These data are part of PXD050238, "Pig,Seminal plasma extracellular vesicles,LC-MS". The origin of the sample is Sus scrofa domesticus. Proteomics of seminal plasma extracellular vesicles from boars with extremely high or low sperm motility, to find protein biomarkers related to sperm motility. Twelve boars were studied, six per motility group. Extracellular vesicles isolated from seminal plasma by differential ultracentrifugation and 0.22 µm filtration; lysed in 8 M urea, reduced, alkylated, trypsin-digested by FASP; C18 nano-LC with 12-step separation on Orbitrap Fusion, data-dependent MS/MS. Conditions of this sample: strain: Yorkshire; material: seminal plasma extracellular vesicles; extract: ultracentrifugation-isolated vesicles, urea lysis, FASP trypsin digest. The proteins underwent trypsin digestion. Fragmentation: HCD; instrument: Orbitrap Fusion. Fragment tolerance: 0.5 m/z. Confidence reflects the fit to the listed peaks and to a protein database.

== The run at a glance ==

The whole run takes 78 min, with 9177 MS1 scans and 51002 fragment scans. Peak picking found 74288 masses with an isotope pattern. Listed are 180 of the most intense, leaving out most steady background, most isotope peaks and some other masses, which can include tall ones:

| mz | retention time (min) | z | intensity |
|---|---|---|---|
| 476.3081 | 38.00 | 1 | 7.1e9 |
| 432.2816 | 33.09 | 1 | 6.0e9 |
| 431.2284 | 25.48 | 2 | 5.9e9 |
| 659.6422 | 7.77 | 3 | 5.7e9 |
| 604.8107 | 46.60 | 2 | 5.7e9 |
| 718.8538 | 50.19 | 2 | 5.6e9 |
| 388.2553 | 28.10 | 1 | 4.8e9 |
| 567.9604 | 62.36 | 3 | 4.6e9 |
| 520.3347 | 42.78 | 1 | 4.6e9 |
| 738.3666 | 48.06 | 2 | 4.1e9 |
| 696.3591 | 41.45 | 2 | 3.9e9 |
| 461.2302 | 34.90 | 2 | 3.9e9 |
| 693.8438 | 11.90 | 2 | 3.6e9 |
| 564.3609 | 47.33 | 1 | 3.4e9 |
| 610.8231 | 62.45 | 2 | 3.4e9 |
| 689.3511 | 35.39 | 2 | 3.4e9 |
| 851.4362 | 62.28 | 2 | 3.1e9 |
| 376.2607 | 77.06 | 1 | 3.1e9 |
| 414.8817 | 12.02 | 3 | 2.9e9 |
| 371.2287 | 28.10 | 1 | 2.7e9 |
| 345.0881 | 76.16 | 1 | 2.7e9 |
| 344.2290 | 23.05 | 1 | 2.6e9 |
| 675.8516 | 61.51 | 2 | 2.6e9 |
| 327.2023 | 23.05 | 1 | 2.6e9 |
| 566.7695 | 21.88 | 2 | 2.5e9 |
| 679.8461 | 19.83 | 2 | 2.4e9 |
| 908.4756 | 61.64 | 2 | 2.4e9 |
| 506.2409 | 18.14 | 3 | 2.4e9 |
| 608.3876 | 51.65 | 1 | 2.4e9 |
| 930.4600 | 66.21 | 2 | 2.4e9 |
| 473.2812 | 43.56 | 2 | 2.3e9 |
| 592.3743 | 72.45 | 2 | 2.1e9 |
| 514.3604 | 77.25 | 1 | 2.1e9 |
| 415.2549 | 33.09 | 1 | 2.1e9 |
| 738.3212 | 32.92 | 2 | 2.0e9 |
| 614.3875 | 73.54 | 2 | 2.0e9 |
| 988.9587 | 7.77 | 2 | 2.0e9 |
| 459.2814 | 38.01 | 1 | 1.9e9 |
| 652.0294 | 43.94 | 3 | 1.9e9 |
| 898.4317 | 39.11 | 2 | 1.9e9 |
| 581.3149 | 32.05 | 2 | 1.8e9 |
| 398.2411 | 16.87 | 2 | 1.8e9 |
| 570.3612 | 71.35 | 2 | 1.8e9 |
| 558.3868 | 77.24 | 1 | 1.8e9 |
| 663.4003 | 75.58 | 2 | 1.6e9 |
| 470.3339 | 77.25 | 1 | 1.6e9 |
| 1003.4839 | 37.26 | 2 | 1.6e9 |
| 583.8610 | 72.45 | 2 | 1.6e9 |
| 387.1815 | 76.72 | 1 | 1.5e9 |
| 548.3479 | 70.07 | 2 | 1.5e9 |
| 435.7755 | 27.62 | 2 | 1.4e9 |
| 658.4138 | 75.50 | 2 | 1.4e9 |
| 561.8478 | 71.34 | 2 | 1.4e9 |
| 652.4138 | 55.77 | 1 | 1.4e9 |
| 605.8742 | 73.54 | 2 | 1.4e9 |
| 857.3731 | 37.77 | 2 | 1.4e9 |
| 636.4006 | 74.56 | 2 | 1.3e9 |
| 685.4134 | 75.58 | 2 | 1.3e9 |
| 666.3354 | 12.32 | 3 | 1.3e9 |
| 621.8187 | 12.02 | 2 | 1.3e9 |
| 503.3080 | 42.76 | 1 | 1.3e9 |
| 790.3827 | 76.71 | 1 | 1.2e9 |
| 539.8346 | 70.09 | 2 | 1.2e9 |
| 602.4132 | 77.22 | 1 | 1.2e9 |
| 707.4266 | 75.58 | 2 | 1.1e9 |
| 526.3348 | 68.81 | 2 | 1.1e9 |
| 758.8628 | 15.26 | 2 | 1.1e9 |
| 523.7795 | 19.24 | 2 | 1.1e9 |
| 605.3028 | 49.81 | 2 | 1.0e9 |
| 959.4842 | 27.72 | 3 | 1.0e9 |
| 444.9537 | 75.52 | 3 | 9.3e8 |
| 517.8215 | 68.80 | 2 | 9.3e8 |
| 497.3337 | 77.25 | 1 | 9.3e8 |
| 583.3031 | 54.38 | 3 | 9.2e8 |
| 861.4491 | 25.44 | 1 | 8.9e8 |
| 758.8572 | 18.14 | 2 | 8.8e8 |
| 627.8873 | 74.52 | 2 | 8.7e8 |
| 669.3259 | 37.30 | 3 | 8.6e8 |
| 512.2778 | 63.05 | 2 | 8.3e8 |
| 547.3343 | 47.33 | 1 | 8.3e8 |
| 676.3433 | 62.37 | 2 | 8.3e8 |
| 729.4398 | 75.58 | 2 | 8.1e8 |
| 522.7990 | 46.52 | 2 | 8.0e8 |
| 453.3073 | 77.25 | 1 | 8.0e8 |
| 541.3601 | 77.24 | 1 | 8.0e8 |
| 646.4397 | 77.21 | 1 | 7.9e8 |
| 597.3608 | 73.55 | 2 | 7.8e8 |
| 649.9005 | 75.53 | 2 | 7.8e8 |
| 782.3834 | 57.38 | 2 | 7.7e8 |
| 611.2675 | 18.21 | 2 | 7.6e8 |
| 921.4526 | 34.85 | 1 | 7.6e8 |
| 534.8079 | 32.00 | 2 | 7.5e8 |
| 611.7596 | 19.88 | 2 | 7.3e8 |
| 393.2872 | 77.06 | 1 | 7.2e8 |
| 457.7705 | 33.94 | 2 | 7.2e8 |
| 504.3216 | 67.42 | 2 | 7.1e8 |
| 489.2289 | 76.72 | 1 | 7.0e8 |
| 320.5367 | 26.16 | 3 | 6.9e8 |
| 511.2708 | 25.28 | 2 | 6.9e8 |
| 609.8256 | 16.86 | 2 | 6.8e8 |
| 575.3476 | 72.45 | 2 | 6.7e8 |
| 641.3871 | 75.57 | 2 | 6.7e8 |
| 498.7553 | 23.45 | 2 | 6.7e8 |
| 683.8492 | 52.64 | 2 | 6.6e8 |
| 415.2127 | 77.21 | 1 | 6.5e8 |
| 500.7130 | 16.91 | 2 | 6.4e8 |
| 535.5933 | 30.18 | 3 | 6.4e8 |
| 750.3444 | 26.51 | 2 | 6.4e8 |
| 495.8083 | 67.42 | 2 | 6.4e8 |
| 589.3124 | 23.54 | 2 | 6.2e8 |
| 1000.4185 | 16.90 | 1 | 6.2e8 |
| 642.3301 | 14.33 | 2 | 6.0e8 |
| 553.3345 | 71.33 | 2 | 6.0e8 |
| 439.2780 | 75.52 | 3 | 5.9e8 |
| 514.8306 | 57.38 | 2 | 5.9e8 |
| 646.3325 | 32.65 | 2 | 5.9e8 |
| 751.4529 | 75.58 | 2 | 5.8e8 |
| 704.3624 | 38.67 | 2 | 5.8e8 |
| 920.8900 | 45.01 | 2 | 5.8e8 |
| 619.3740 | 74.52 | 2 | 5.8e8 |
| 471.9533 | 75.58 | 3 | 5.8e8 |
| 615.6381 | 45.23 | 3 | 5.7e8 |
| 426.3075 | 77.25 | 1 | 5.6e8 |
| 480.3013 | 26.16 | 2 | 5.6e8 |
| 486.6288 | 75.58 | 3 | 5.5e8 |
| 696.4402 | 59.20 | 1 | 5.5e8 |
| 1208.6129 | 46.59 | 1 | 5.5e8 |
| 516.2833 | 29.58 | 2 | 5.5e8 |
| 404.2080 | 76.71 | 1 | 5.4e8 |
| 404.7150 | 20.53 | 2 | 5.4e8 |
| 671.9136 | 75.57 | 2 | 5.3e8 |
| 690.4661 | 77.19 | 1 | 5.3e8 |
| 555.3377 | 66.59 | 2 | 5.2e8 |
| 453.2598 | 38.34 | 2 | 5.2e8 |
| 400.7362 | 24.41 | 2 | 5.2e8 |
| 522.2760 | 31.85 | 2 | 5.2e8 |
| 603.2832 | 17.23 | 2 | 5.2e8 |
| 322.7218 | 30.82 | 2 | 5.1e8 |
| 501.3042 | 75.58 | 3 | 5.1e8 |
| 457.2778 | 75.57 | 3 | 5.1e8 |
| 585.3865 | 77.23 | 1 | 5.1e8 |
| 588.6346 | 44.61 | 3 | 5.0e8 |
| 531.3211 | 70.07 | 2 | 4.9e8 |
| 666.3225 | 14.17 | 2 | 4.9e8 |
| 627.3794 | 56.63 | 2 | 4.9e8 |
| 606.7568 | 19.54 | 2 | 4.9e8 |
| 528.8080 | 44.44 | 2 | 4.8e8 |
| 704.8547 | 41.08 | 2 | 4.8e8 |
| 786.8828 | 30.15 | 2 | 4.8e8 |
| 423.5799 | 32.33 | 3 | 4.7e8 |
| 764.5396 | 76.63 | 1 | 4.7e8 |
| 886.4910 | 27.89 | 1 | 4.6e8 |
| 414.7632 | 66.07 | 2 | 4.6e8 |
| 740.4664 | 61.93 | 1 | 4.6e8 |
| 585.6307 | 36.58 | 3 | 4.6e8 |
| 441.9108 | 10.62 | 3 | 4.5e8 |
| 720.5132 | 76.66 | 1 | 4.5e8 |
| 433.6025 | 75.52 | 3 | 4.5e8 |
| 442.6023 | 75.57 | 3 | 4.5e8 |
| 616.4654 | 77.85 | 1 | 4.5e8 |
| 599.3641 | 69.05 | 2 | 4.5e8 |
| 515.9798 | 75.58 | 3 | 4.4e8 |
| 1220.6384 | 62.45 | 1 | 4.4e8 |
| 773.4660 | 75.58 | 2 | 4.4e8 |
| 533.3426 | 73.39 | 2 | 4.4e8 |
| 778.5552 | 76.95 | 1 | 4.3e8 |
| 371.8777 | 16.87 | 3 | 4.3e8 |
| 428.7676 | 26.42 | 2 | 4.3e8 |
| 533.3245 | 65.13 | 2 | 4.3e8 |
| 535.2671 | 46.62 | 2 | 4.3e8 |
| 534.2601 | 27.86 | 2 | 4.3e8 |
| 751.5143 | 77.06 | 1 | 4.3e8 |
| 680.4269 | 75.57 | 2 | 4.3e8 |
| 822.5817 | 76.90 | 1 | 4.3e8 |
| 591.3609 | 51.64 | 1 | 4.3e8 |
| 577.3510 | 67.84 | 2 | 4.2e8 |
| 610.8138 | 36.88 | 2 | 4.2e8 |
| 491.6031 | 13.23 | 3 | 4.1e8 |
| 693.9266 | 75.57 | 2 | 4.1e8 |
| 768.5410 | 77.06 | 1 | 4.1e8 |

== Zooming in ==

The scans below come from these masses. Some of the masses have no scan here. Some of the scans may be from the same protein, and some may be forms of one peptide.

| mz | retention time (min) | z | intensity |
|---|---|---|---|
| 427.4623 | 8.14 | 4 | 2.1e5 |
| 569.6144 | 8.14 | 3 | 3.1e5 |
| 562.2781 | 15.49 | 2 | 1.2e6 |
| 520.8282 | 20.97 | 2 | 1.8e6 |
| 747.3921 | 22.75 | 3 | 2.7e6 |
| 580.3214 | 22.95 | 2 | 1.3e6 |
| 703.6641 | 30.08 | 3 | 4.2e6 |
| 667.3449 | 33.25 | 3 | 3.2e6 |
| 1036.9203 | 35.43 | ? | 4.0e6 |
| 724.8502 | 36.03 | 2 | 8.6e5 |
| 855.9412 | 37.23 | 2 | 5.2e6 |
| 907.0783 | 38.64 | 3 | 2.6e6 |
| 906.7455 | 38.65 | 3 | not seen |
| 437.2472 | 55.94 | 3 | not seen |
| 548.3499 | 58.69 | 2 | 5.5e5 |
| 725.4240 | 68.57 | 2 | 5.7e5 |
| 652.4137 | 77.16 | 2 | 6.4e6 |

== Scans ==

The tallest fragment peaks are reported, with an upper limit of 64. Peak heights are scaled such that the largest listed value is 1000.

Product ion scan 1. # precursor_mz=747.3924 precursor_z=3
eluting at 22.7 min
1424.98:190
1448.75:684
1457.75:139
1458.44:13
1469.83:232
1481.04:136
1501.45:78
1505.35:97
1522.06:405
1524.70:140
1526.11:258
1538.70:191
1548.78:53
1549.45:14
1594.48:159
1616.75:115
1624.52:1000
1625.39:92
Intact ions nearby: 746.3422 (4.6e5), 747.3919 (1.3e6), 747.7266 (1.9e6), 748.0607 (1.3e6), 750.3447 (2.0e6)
Identified fragments: no assignments
Candidates, best first:
- LPAQVPGAHQPSASGGAAAASAAPR - 60%

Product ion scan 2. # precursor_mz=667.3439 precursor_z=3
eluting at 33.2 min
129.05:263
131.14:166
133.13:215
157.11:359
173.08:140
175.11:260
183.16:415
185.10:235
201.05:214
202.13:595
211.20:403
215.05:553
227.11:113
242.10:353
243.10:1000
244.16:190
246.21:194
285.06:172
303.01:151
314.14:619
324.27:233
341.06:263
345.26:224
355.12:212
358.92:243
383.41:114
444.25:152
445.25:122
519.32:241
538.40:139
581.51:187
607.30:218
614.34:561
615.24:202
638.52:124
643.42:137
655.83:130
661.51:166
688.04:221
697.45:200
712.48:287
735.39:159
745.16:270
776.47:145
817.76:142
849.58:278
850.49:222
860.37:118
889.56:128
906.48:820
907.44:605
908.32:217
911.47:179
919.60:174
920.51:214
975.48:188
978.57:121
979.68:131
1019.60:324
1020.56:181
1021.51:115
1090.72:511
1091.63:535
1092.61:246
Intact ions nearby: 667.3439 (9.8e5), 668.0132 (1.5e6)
Identified fragments:
y1 +R 175.11
y5 614.34
y7 +VM[Oxidation] 860.37
y8 +D 975.48
y12++ 688.04
y15++ +PIL 849.58
b2 +SN 202.13
b3 +T 303.01
y1-H2O 157.11
b2-NH3 185.10
b3-H2O 285.06
a7 697.45
y11++ or y17+++ 638.52
parent-H2O+++ 661.51
y5 13C 615.24
Candidates, best first:
- SNTPILVDGKDVM[Oxidation]PEVNR - 90%

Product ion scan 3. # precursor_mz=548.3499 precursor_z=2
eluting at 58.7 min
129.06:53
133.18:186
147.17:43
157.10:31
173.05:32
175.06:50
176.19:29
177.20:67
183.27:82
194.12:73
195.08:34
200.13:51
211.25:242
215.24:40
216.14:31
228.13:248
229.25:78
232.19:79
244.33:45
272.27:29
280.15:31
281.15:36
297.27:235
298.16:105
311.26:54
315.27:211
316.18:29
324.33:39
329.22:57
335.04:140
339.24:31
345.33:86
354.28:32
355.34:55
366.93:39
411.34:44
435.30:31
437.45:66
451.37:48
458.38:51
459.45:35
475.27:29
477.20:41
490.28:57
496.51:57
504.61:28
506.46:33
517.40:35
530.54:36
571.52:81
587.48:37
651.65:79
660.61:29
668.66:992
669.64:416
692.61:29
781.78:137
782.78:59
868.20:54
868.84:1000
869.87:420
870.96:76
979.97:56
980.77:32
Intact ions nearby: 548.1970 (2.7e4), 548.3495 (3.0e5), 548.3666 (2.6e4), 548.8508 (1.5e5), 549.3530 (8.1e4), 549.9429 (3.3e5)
Identified fragments:
y2 +GR 232.19
y3 +L 345.33
y4 +L 458.38
y5 +L 571.52
y6 +P 668.66
y6++ 335.04
y7 +L 781.78
y8 +S 868.84
b2 +VQ 228.13
b3 +S 315.27
y2-NH3 215.24
b2-NH3 211.25
b3-H2O 297.27
b4-NH3 411.34
a2 200.13
y6 13C 669.64
y7 13C 782.78
y8 13C 869.87
Candidates, best first:
- VQSLPLLLGR - 99%

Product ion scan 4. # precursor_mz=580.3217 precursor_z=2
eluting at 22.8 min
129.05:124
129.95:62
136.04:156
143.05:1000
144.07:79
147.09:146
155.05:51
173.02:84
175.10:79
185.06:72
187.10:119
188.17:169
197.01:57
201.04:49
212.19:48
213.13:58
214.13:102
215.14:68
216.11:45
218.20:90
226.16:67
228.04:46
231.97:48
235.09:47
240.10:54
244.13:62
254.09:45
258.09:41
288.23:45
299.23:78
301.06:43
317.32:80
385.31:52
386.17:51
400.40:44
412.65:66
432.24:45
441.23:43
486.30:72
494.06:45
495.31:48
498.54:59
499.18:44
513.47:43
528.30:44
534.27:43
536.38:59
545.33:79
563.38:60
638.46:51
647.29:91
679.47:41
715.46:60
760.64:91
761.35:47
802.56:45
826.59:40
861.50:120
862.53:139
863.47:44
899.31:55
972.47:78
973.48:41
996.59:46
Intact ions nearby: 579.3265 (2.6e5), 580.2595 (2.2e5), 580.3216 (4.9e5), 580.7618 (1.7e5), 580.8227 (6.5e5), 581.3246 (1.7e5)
Identified fragments:
y1 +K 147.09
y3 +AV 317.32
y4 +D 432.24
y6 +TN 647.29
y8 +LT 861.50
b5 513.47
y1-H2O 129.05
y5-H2O 528.30
b10-NH3 996.59
a2 143.05
Candidates, best first:
- AVQLTTNDAVK - 90%

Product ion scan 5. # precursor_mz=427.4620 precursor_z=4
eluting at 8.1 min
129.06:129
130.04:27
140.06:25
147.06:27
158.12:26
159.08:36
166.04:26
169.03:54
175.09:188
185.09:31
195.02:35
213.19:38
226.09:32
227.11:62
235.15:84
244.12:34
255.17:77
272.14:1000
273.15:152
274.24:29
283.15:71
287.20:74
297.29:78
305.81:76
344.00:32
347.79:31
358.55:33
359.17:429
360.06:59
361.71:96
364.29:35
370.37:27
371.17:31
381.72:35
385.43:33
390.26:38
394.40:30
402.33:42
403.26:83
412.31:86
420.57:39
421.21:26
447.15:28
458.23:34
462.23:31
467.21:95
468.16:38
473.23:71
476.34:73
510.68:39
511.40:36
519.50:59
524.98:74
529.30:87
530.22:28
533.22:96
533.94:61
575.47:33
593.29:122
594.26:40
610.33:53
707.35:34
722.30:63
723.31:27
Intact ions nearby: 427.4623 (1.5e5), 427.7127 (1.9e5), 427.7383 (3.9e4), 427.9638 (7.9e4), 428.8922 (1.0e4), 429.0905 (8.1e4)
Identified fragments:
y1 +R 175.09
y2 +P 272.14
y4 +AD 458.23
y5 +A 529.30
b2 +SR 244.12
b3 +D 359.17
b5 +PH 593.29
b6 +E 722.30
b6++ 361.71
b7++ +T 412.31
b9++ +QN 533.22
y1-NH3 158.12
y2-NH3 255.17
b2-H2O 226.09
b2-NH3 227.11
b7-H2O++ 403.26
b8-H2O++ 467.21
b3 13C 360.06
y5 13C 530.22
b5 13C 594.26
Candidates, best first:
- SRDPHETQNLAADPR - 99%

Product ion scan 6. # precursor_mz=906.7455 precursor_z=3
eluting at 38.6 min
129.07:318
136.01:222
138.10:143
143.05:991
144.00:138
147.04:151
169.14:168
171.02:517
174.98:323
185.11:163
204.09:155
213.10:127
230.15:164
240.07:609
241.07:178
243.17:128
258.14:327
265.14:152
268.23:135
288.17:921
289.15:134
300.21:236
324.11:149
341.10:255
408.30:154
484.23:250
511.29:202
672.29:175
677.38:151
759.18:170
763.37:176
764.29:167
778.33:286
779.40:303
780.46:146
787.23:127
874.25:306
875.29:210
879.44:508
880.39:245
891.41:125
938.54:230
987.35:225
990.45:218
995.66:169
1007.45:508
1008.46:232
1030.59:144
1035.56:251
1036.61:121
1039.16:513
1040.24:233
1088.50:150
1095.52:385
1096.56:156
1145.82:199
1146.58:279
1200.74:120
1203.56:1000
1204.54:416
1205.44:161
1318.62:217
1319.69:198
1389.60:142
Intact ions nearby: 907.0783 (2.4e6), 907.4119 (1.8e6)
Identified fragments:
y1 +R 174.98
y2 +I 288.17
y5 +C[Carbamidomethyl]ND 677.38
y6 +T 778.33
y7 +T 879.44
y8 +Q 1007.45
y10 +PV 1203.56
y11 +D 1318.62
y12 +A 1389.60
y17++ 995.66
y18++ +S 1039.16
y19++ +L 1095.52
b2 +GL 171.02
b3 +E 300.21
b5++ +QT 265.14
y8-NH3 990.45
y9-H2O 1088.50
b5-H2O 511.29
a2 143.05
y7 13C 880.39
y8 13C 1008.46
y10 13C 1204.54
y11 13C 1319.69
Candidates, best first:
- GLEQTLSDSTC[Carbamidomethyl]HADPVQTTC[Carbamidomethyl]NDIR - 99%

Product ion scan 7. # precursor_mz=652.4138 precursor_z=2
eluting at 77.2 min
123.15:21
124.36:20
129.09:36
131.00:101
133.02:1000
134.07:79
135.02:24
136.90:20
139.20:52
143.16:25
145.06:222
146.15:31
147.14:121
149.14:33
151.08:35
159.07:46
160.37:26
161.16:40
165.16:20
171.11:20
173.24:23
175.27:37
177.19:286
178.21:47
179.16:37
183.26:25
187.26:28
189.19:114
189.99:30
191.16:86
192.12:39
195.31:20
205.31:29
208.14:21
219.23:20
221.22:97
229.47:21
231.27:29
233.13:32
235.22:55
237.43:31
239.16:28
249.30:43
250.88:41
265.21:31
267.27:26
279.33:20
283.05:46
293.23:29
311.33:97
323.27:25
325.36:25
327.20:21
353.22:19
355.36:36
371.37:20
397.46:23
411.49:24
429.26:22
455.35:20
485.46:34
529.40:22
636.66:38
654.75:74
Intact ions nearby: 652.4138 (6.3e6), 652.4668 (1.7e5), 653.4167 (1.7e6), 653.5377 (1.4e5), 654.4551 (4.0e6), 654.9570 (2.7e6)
Identified fragments: no assignments
Candidates, best first: not identified

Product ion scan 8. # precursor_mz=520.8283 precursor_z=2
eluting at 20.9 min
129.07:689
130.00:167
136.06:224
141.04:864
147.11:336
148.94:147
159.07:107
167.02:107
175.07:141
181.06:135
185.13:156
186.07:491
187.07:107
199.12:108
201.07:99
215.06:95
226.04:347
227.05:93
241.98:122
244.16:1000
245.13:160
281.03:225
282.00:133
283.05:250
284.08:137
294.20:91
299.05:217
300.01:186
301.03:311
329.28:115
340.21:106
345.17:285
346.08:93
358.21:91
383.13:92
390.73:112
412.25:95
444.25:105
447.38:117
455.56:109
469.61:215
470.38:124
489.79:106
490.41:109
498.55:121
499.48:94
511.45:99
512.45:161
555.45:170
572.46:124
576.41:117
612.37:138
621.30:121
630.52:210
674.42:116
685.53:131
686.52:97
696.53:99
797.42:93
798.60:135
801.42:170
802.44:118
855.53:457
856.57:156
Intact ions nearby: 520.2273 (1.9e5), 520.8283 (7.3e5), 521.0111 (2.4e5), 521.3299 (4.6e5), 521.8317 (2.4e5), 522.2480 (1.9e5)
Identified fragments:
y1 +K 147.11
y2 +P 244.16
y3 +N 358.21
b4 412.25
b8 797.42
y1-H2O 129.07
y2-H2O 226.04
y3-H2O 340.21
Candidates, best first:
- KVIAALSNPK - 75%

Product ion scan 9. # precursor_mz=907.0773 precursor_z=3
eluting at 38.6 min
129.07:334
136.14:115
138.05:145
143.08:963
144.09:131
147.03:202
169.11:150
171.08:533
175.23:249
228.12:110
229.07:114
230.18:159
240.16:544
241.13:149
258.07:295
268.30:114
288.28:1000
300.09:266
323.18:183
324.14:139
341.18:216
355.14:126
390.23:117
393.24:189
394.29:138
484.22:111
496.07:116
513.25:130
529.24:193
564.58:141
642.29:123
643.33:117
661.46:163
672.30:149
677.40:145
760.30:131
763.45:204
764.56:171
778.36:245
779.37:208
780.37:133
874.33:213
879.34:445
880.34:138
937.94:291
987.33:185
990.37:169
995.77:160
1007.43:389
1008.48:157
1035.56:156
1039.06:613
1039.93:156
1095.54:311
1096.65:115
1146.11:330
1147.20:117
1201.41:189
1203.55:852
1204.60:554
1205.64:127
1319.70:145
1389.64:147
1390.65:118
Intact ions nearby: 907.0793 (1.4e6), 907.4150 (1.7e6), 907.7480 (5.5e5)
Identified fragments:
y1 +R 175.23
y2 +I 288.28
y5 +C[Carbamidomethyl]ND 677.40
y6 +T 778.36
y7 +T 879.34
y8 +Q 1007.43
y10 +PV 1203.55
y12 +AD 1389.64
y16++ 937.94
y17++ +D 995.77
y18++ +S 1039.06
y19++ +L 1095.54
y20++ +T 1146.11
b2 +GL 171.08
b3 +E 300.09
b5 +QT 529.24
b6 +L 642.29
y6-H2O 760.30
y8-NH3 990.37
a2 143.08
y7 13C 880.34
y8 13C 1008.48
y10 13C 1204.60
y12 13C 1390.65
Candidates, best first:
- GLEQTLSDSTC[Carbamidomethyl]HADPVQTTC[Carbamidomethyl]NDIR with an M+1 precursor - 99%

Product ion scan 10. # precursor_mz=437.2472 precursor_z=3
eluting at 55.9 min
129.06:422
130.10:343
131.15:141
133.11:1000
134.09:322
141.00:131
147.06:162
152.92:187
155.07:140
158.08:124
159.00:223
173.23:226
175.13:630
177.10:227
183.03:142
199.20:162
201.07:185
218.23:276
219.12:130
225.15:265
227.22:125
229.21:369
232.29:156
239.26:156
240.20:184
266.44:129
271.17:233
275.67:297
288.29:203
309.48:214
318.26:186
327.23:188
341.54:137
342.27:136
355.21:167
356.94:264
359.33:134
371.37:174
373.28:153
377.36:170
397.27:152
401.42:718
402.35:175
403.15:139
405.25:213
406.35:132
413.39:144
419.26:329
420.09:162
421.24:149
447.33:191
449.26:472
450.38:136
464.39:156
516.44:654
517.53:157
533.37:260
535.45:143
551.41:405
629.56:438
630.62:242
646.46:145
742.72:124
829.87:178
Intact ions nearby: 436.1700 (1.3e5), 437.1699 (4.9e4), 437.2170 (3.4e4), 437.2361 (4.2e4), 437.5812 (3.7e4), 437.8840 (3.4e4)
Identified fragments:
y1 +R 175.13
y2 +L 288.29
y3 +L 401.42
y4 +D 516.44
y5 +L 629.56
b6++ 341.54
b2-H2O 239.26
b2-NH3 240.20
b3-NH3 327.23
a2 229.21
y3 13C 402.35
y4 13C 517.53
Candidates, best first:
- QQSHSILDLLR - 99%

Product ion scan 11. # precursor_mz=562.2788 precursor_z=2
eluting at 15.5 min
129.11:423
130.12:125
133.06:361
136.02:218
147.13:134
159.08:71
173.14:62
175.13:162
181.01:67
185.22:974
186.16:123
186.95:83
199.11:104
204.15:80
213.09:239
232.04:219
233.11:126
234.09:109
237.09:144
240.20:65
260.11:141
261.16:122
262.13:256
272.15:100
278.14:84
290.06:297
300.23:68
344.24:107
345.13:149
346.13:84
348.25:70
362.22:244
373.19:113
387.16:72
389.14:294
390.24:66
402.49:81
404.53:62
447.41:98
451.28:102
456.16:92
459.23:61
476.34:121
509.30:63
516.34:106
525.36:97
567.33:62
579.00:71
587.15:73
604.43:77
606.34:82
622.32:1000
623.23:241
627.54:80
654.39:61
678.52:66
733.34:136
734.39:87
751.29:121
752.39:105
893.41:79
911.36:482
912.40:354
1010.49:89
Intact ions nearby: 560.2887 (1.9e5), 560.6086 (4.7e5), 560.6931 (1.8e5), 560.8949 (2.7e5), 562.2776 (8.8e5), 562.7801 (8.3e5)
Identified fragments:
y1 +K 147.13
y2 +S 234.09
y3 +Q 362.22
y4 +Y 525.36
y5 +P 622.32
y6 +E 751.29
y7 +C[Carbamidomethyl] 911.36
y7++ 456.16
y8 +V 1010.49
b2 +LV 213.09
b3 +C[Carbamidomethyl] 373.19
y1-H2O 129.11
y5-H2O 604.43
y6-H2O 733.34
y7-H2O 893.41
a2 185.22
a3 or y3-NH3 345.13
Y immonium 136.02
y5 13C 623.23
y7 13C 912.40
Candidates, best first:
- LVC[Carbamidomethyl]EPYQSK - 99%

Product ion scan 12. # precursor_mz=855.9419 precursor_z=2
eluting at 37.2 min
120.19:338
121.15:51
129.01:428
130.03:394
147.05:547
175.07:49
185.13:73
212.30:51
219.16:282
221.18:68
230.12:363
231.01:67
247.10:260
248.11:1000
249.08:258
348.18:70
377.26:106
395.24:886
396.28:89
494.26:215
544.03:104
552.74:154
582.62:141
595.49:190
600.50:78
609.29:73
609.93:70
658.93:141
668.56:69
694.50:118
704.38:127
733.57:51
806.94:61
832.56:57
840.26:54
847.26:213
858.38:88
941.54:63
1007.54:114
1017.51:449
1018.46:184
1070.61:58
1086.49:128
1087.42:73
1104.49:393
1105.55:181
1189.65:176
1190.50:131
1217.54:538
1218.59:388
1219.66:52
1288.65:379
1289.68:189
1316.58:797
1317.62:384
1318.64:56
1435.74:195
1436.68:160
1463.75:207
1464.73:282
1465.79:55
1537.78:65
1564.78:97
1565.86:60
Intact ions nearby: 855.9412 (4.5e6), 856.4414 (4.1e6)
Identified fragments:
y1 +K 147.05
y2 +T 248.11
y3 +F 395.24
y4 +V 494.26
y6 +SI 694.50
y9 +PTN[Deamidated] 1007.54
y10++ +R 582.62
y12++ +GN[Deamidated] 668.56
y13 +E 1464.73
b2 +VF 247.10
b6 704.38
b9 +PTN[Deamidated] 1017.51
b10 +S 1104.49
b10++ 552.74
b11 +I 1217.54
b11++ 609.29
b12 +V 1316.58
b12++ 658.93
b13 +F 1463.75
b14 +T 1564.78
y1-H2O 129.01
y3-H2O 377.26
b10-H2O 1086.49
a2 219.16
a3 348.18
a13 1435.74
F immonium 120.19
y3 13C 396.28
b9 13C 1018.46
b10 13C 1105.55
b11 13C 1218.59
b12 13C 1317.62
y13 13C 1465.79
b14 13C 1565.86
Candidates, best first:
- VFEGN[Deamidated]RPTN[Deamidated]SIVFTK - 98%

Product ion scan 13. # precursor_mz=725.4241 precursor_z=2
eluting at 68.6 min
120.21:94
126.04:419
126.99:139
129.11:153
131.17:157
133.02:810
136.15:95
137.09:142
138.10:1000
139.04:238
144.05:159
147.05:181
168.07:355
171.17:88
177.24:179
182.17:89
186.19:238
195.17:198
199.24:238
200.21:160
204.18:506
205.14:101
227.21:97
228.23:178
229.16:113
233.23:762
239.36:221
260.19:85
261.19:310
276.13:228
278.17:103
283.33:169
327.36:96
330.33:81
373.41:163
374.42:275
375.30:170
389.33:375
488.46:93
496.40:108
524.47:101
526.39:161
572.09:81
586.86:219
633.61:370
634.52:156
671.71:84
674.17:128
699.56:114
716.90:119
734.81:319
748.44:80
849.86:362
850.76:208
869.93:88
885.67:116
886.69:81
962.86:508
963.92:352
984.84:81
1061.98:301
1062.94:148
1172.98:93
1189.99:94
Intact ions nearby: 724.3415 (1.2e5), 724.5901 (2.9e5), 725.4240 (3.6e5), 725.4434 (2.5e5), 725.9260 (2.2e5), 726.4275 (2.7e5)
Identified fragments:
y3 +LLK 373.41
y5 +PY 633.61
y6 +T 734.81
y7 +D 849.86
y8 +L 962.86
y9 +V 1061.98
y10 +Q 1189.99
b2 +LF 261.19
b3 +Q 389.33
b4 +V 488.46
b6-NH3 699.56
a2 233.23
b10-H2O or y10-NH3 1172.98
parent-H2O++ 716.90
F immonium 120.21
Y immonium 136.15
y5 13C 634.52
y7 13C 850.76
y8 13C 963.92
y9 13C 1062.94
Candidates, best first:
- LFQVLDTPYLLK - 99%

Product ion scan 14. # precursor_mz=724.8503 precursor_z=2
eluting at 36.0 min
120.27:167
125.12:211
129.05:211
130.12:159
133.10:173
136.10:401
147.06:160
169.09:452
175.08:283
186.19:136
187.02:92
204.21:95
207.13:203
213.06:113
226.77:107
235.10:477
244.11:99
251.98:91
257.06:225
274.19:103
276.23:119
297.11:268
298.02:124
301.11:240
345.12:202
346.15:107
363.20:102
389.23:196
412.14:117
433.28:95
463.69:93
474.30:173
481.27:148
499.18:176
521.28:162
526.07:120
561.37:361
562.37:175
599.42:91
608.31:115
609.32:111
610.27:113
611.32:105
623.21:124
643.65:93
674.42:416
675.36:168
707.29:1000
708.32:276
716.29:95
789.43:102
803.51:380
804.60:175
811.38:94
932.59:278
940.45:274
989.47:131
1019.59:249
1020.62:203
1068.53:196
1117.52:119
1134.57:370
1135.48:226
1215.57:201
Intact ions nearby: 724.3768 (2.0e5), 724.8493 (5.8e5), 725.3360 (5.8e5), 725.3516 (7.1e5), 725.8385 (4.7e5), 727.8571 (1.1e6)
Identified fragments:
y1 +R 175.08
y2 +V 274.19
y4 +SL 474.30
y5 +S 561.37
y6 +L 674.42
y7 +E 803.51
y8 +E 932.59
y9 +S 1019.59
y10 +D 1134.57
y10-NH3 1117.52
b2-H2O 169.09
b3-H2O 297.11
b4-H2O 412.14
b5-H2O 499.18
y5 13C 562.37
y6 13C 675.36
y7 13C 804.60
y9 13C 1020.62
y10 13C 1135.48
Candidates, best first:
- EGQDSEELSSLVR - 99%

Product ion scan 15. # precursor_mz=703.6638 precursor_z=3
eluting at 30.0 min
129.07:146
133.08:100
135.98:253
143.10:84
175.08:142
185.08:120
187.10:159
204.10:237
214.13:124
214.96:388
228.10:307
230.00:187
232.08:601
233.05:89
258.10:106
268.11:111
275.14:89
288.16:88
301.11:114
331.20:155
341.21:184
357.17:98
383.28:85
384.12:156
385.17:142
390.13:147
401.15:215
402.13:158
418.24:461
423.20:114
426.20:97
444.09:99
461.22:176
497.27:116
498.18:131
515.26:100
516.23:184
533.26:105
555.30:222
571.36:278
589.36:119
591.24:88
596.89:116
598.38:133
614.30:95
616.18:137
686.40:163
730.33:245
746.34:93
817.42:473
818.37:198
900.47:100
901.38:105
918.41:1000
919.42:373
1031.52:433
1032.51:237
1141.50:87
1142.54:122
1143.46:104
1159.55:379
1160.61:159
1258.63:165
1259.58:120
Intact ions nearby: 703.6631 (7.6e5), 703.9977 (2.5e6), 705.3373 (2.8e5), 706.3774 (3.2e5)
Identified fragments: no assignments
Candidates, best first: no peptide assigned

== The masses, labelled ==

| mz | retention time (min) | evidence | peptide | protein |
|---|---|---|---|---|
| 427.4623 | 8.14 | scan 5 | SRDPHETQNLAADPR | SGSH |
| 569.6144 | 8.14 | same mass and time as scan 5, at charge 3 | SRDPHETQNLAADPR | SGSH |
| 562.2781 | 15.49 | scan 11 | LVC[Carbamidomethyl]EPYQSK | PROM1 |
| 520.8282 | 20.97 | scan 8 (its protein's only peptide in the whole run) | KVIAALSNPK (uncertain) | Bromodomain adjacent to zinc finger domain protein 2B (A0A8D1T2Q3), if the peptide is right (rests on one peptide) |
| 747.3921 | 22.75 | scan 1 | LPAQVPGAHQPSASGGAAAASAAPR (uncertain) | E3 ubiquitin-protein ligase ZNRF2 (A0A8D1K5J7), if the peptide is right |
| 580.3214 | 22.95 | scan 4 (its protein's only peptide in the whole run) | AVQLTTNDAVK | MTRR (rests on one peptide) |
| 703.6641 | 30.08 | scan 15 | unassigned | - |
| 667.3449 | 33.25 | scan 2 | SNTPILVDGKDVM[Oxidation]PEVNR | GPI |
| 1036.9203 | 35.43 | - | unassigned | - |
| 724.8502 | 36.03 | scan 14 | EGQDSEELSSLVR | LIPE |
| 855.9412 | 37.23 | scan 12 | VFEGN[Deamidated]RPTN[Deamidated]SIVFTK | GPI |
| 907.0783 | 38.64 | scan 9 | GLEQTLSDSTC[Carbamidomethyl]HADPVQTTC[Carbamidomethyl]NDIR with an M+1 precursor | PROM1 |
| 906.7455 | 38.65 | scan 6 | GLEQTLSDSTC[Carbamidomethyl]HADPVQTTC[Carbamidomethyl]NDIR | PROM1 |
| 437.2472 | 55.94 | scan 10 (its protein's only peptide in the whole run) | QQSHSILDLLR | SLC22A5 (rests on one peptide) |
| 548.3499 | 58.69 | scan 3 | VQSLPLLLGR | SGSH |
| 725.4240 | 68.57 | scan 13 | LFQVLDTPYLLK | PROM1 |
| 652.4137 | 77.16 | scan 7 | unassigned | - |

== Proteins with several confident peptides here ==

- Scans 2 and 12: 2 peptides of Glucose-6-phosphate isomerase (GPI, P08059). These scans cover residues 107-124 and 467-481 of its 558 residues.
- Scans 3 and 5: 2 peptides of N-sulfoglucosamine sulfohydrolase (SGSH, A0A8D1R9G2). These scans cover residues 107-116 and 445-459 of its 505 residues.
- Scans 6, 9, 11 and 13: 3 peptides of Prominin 1 (PROM1, A0A8D1FGE9). These scans cover residues 307-330, 524-532 and 534-545 of its 867 residues.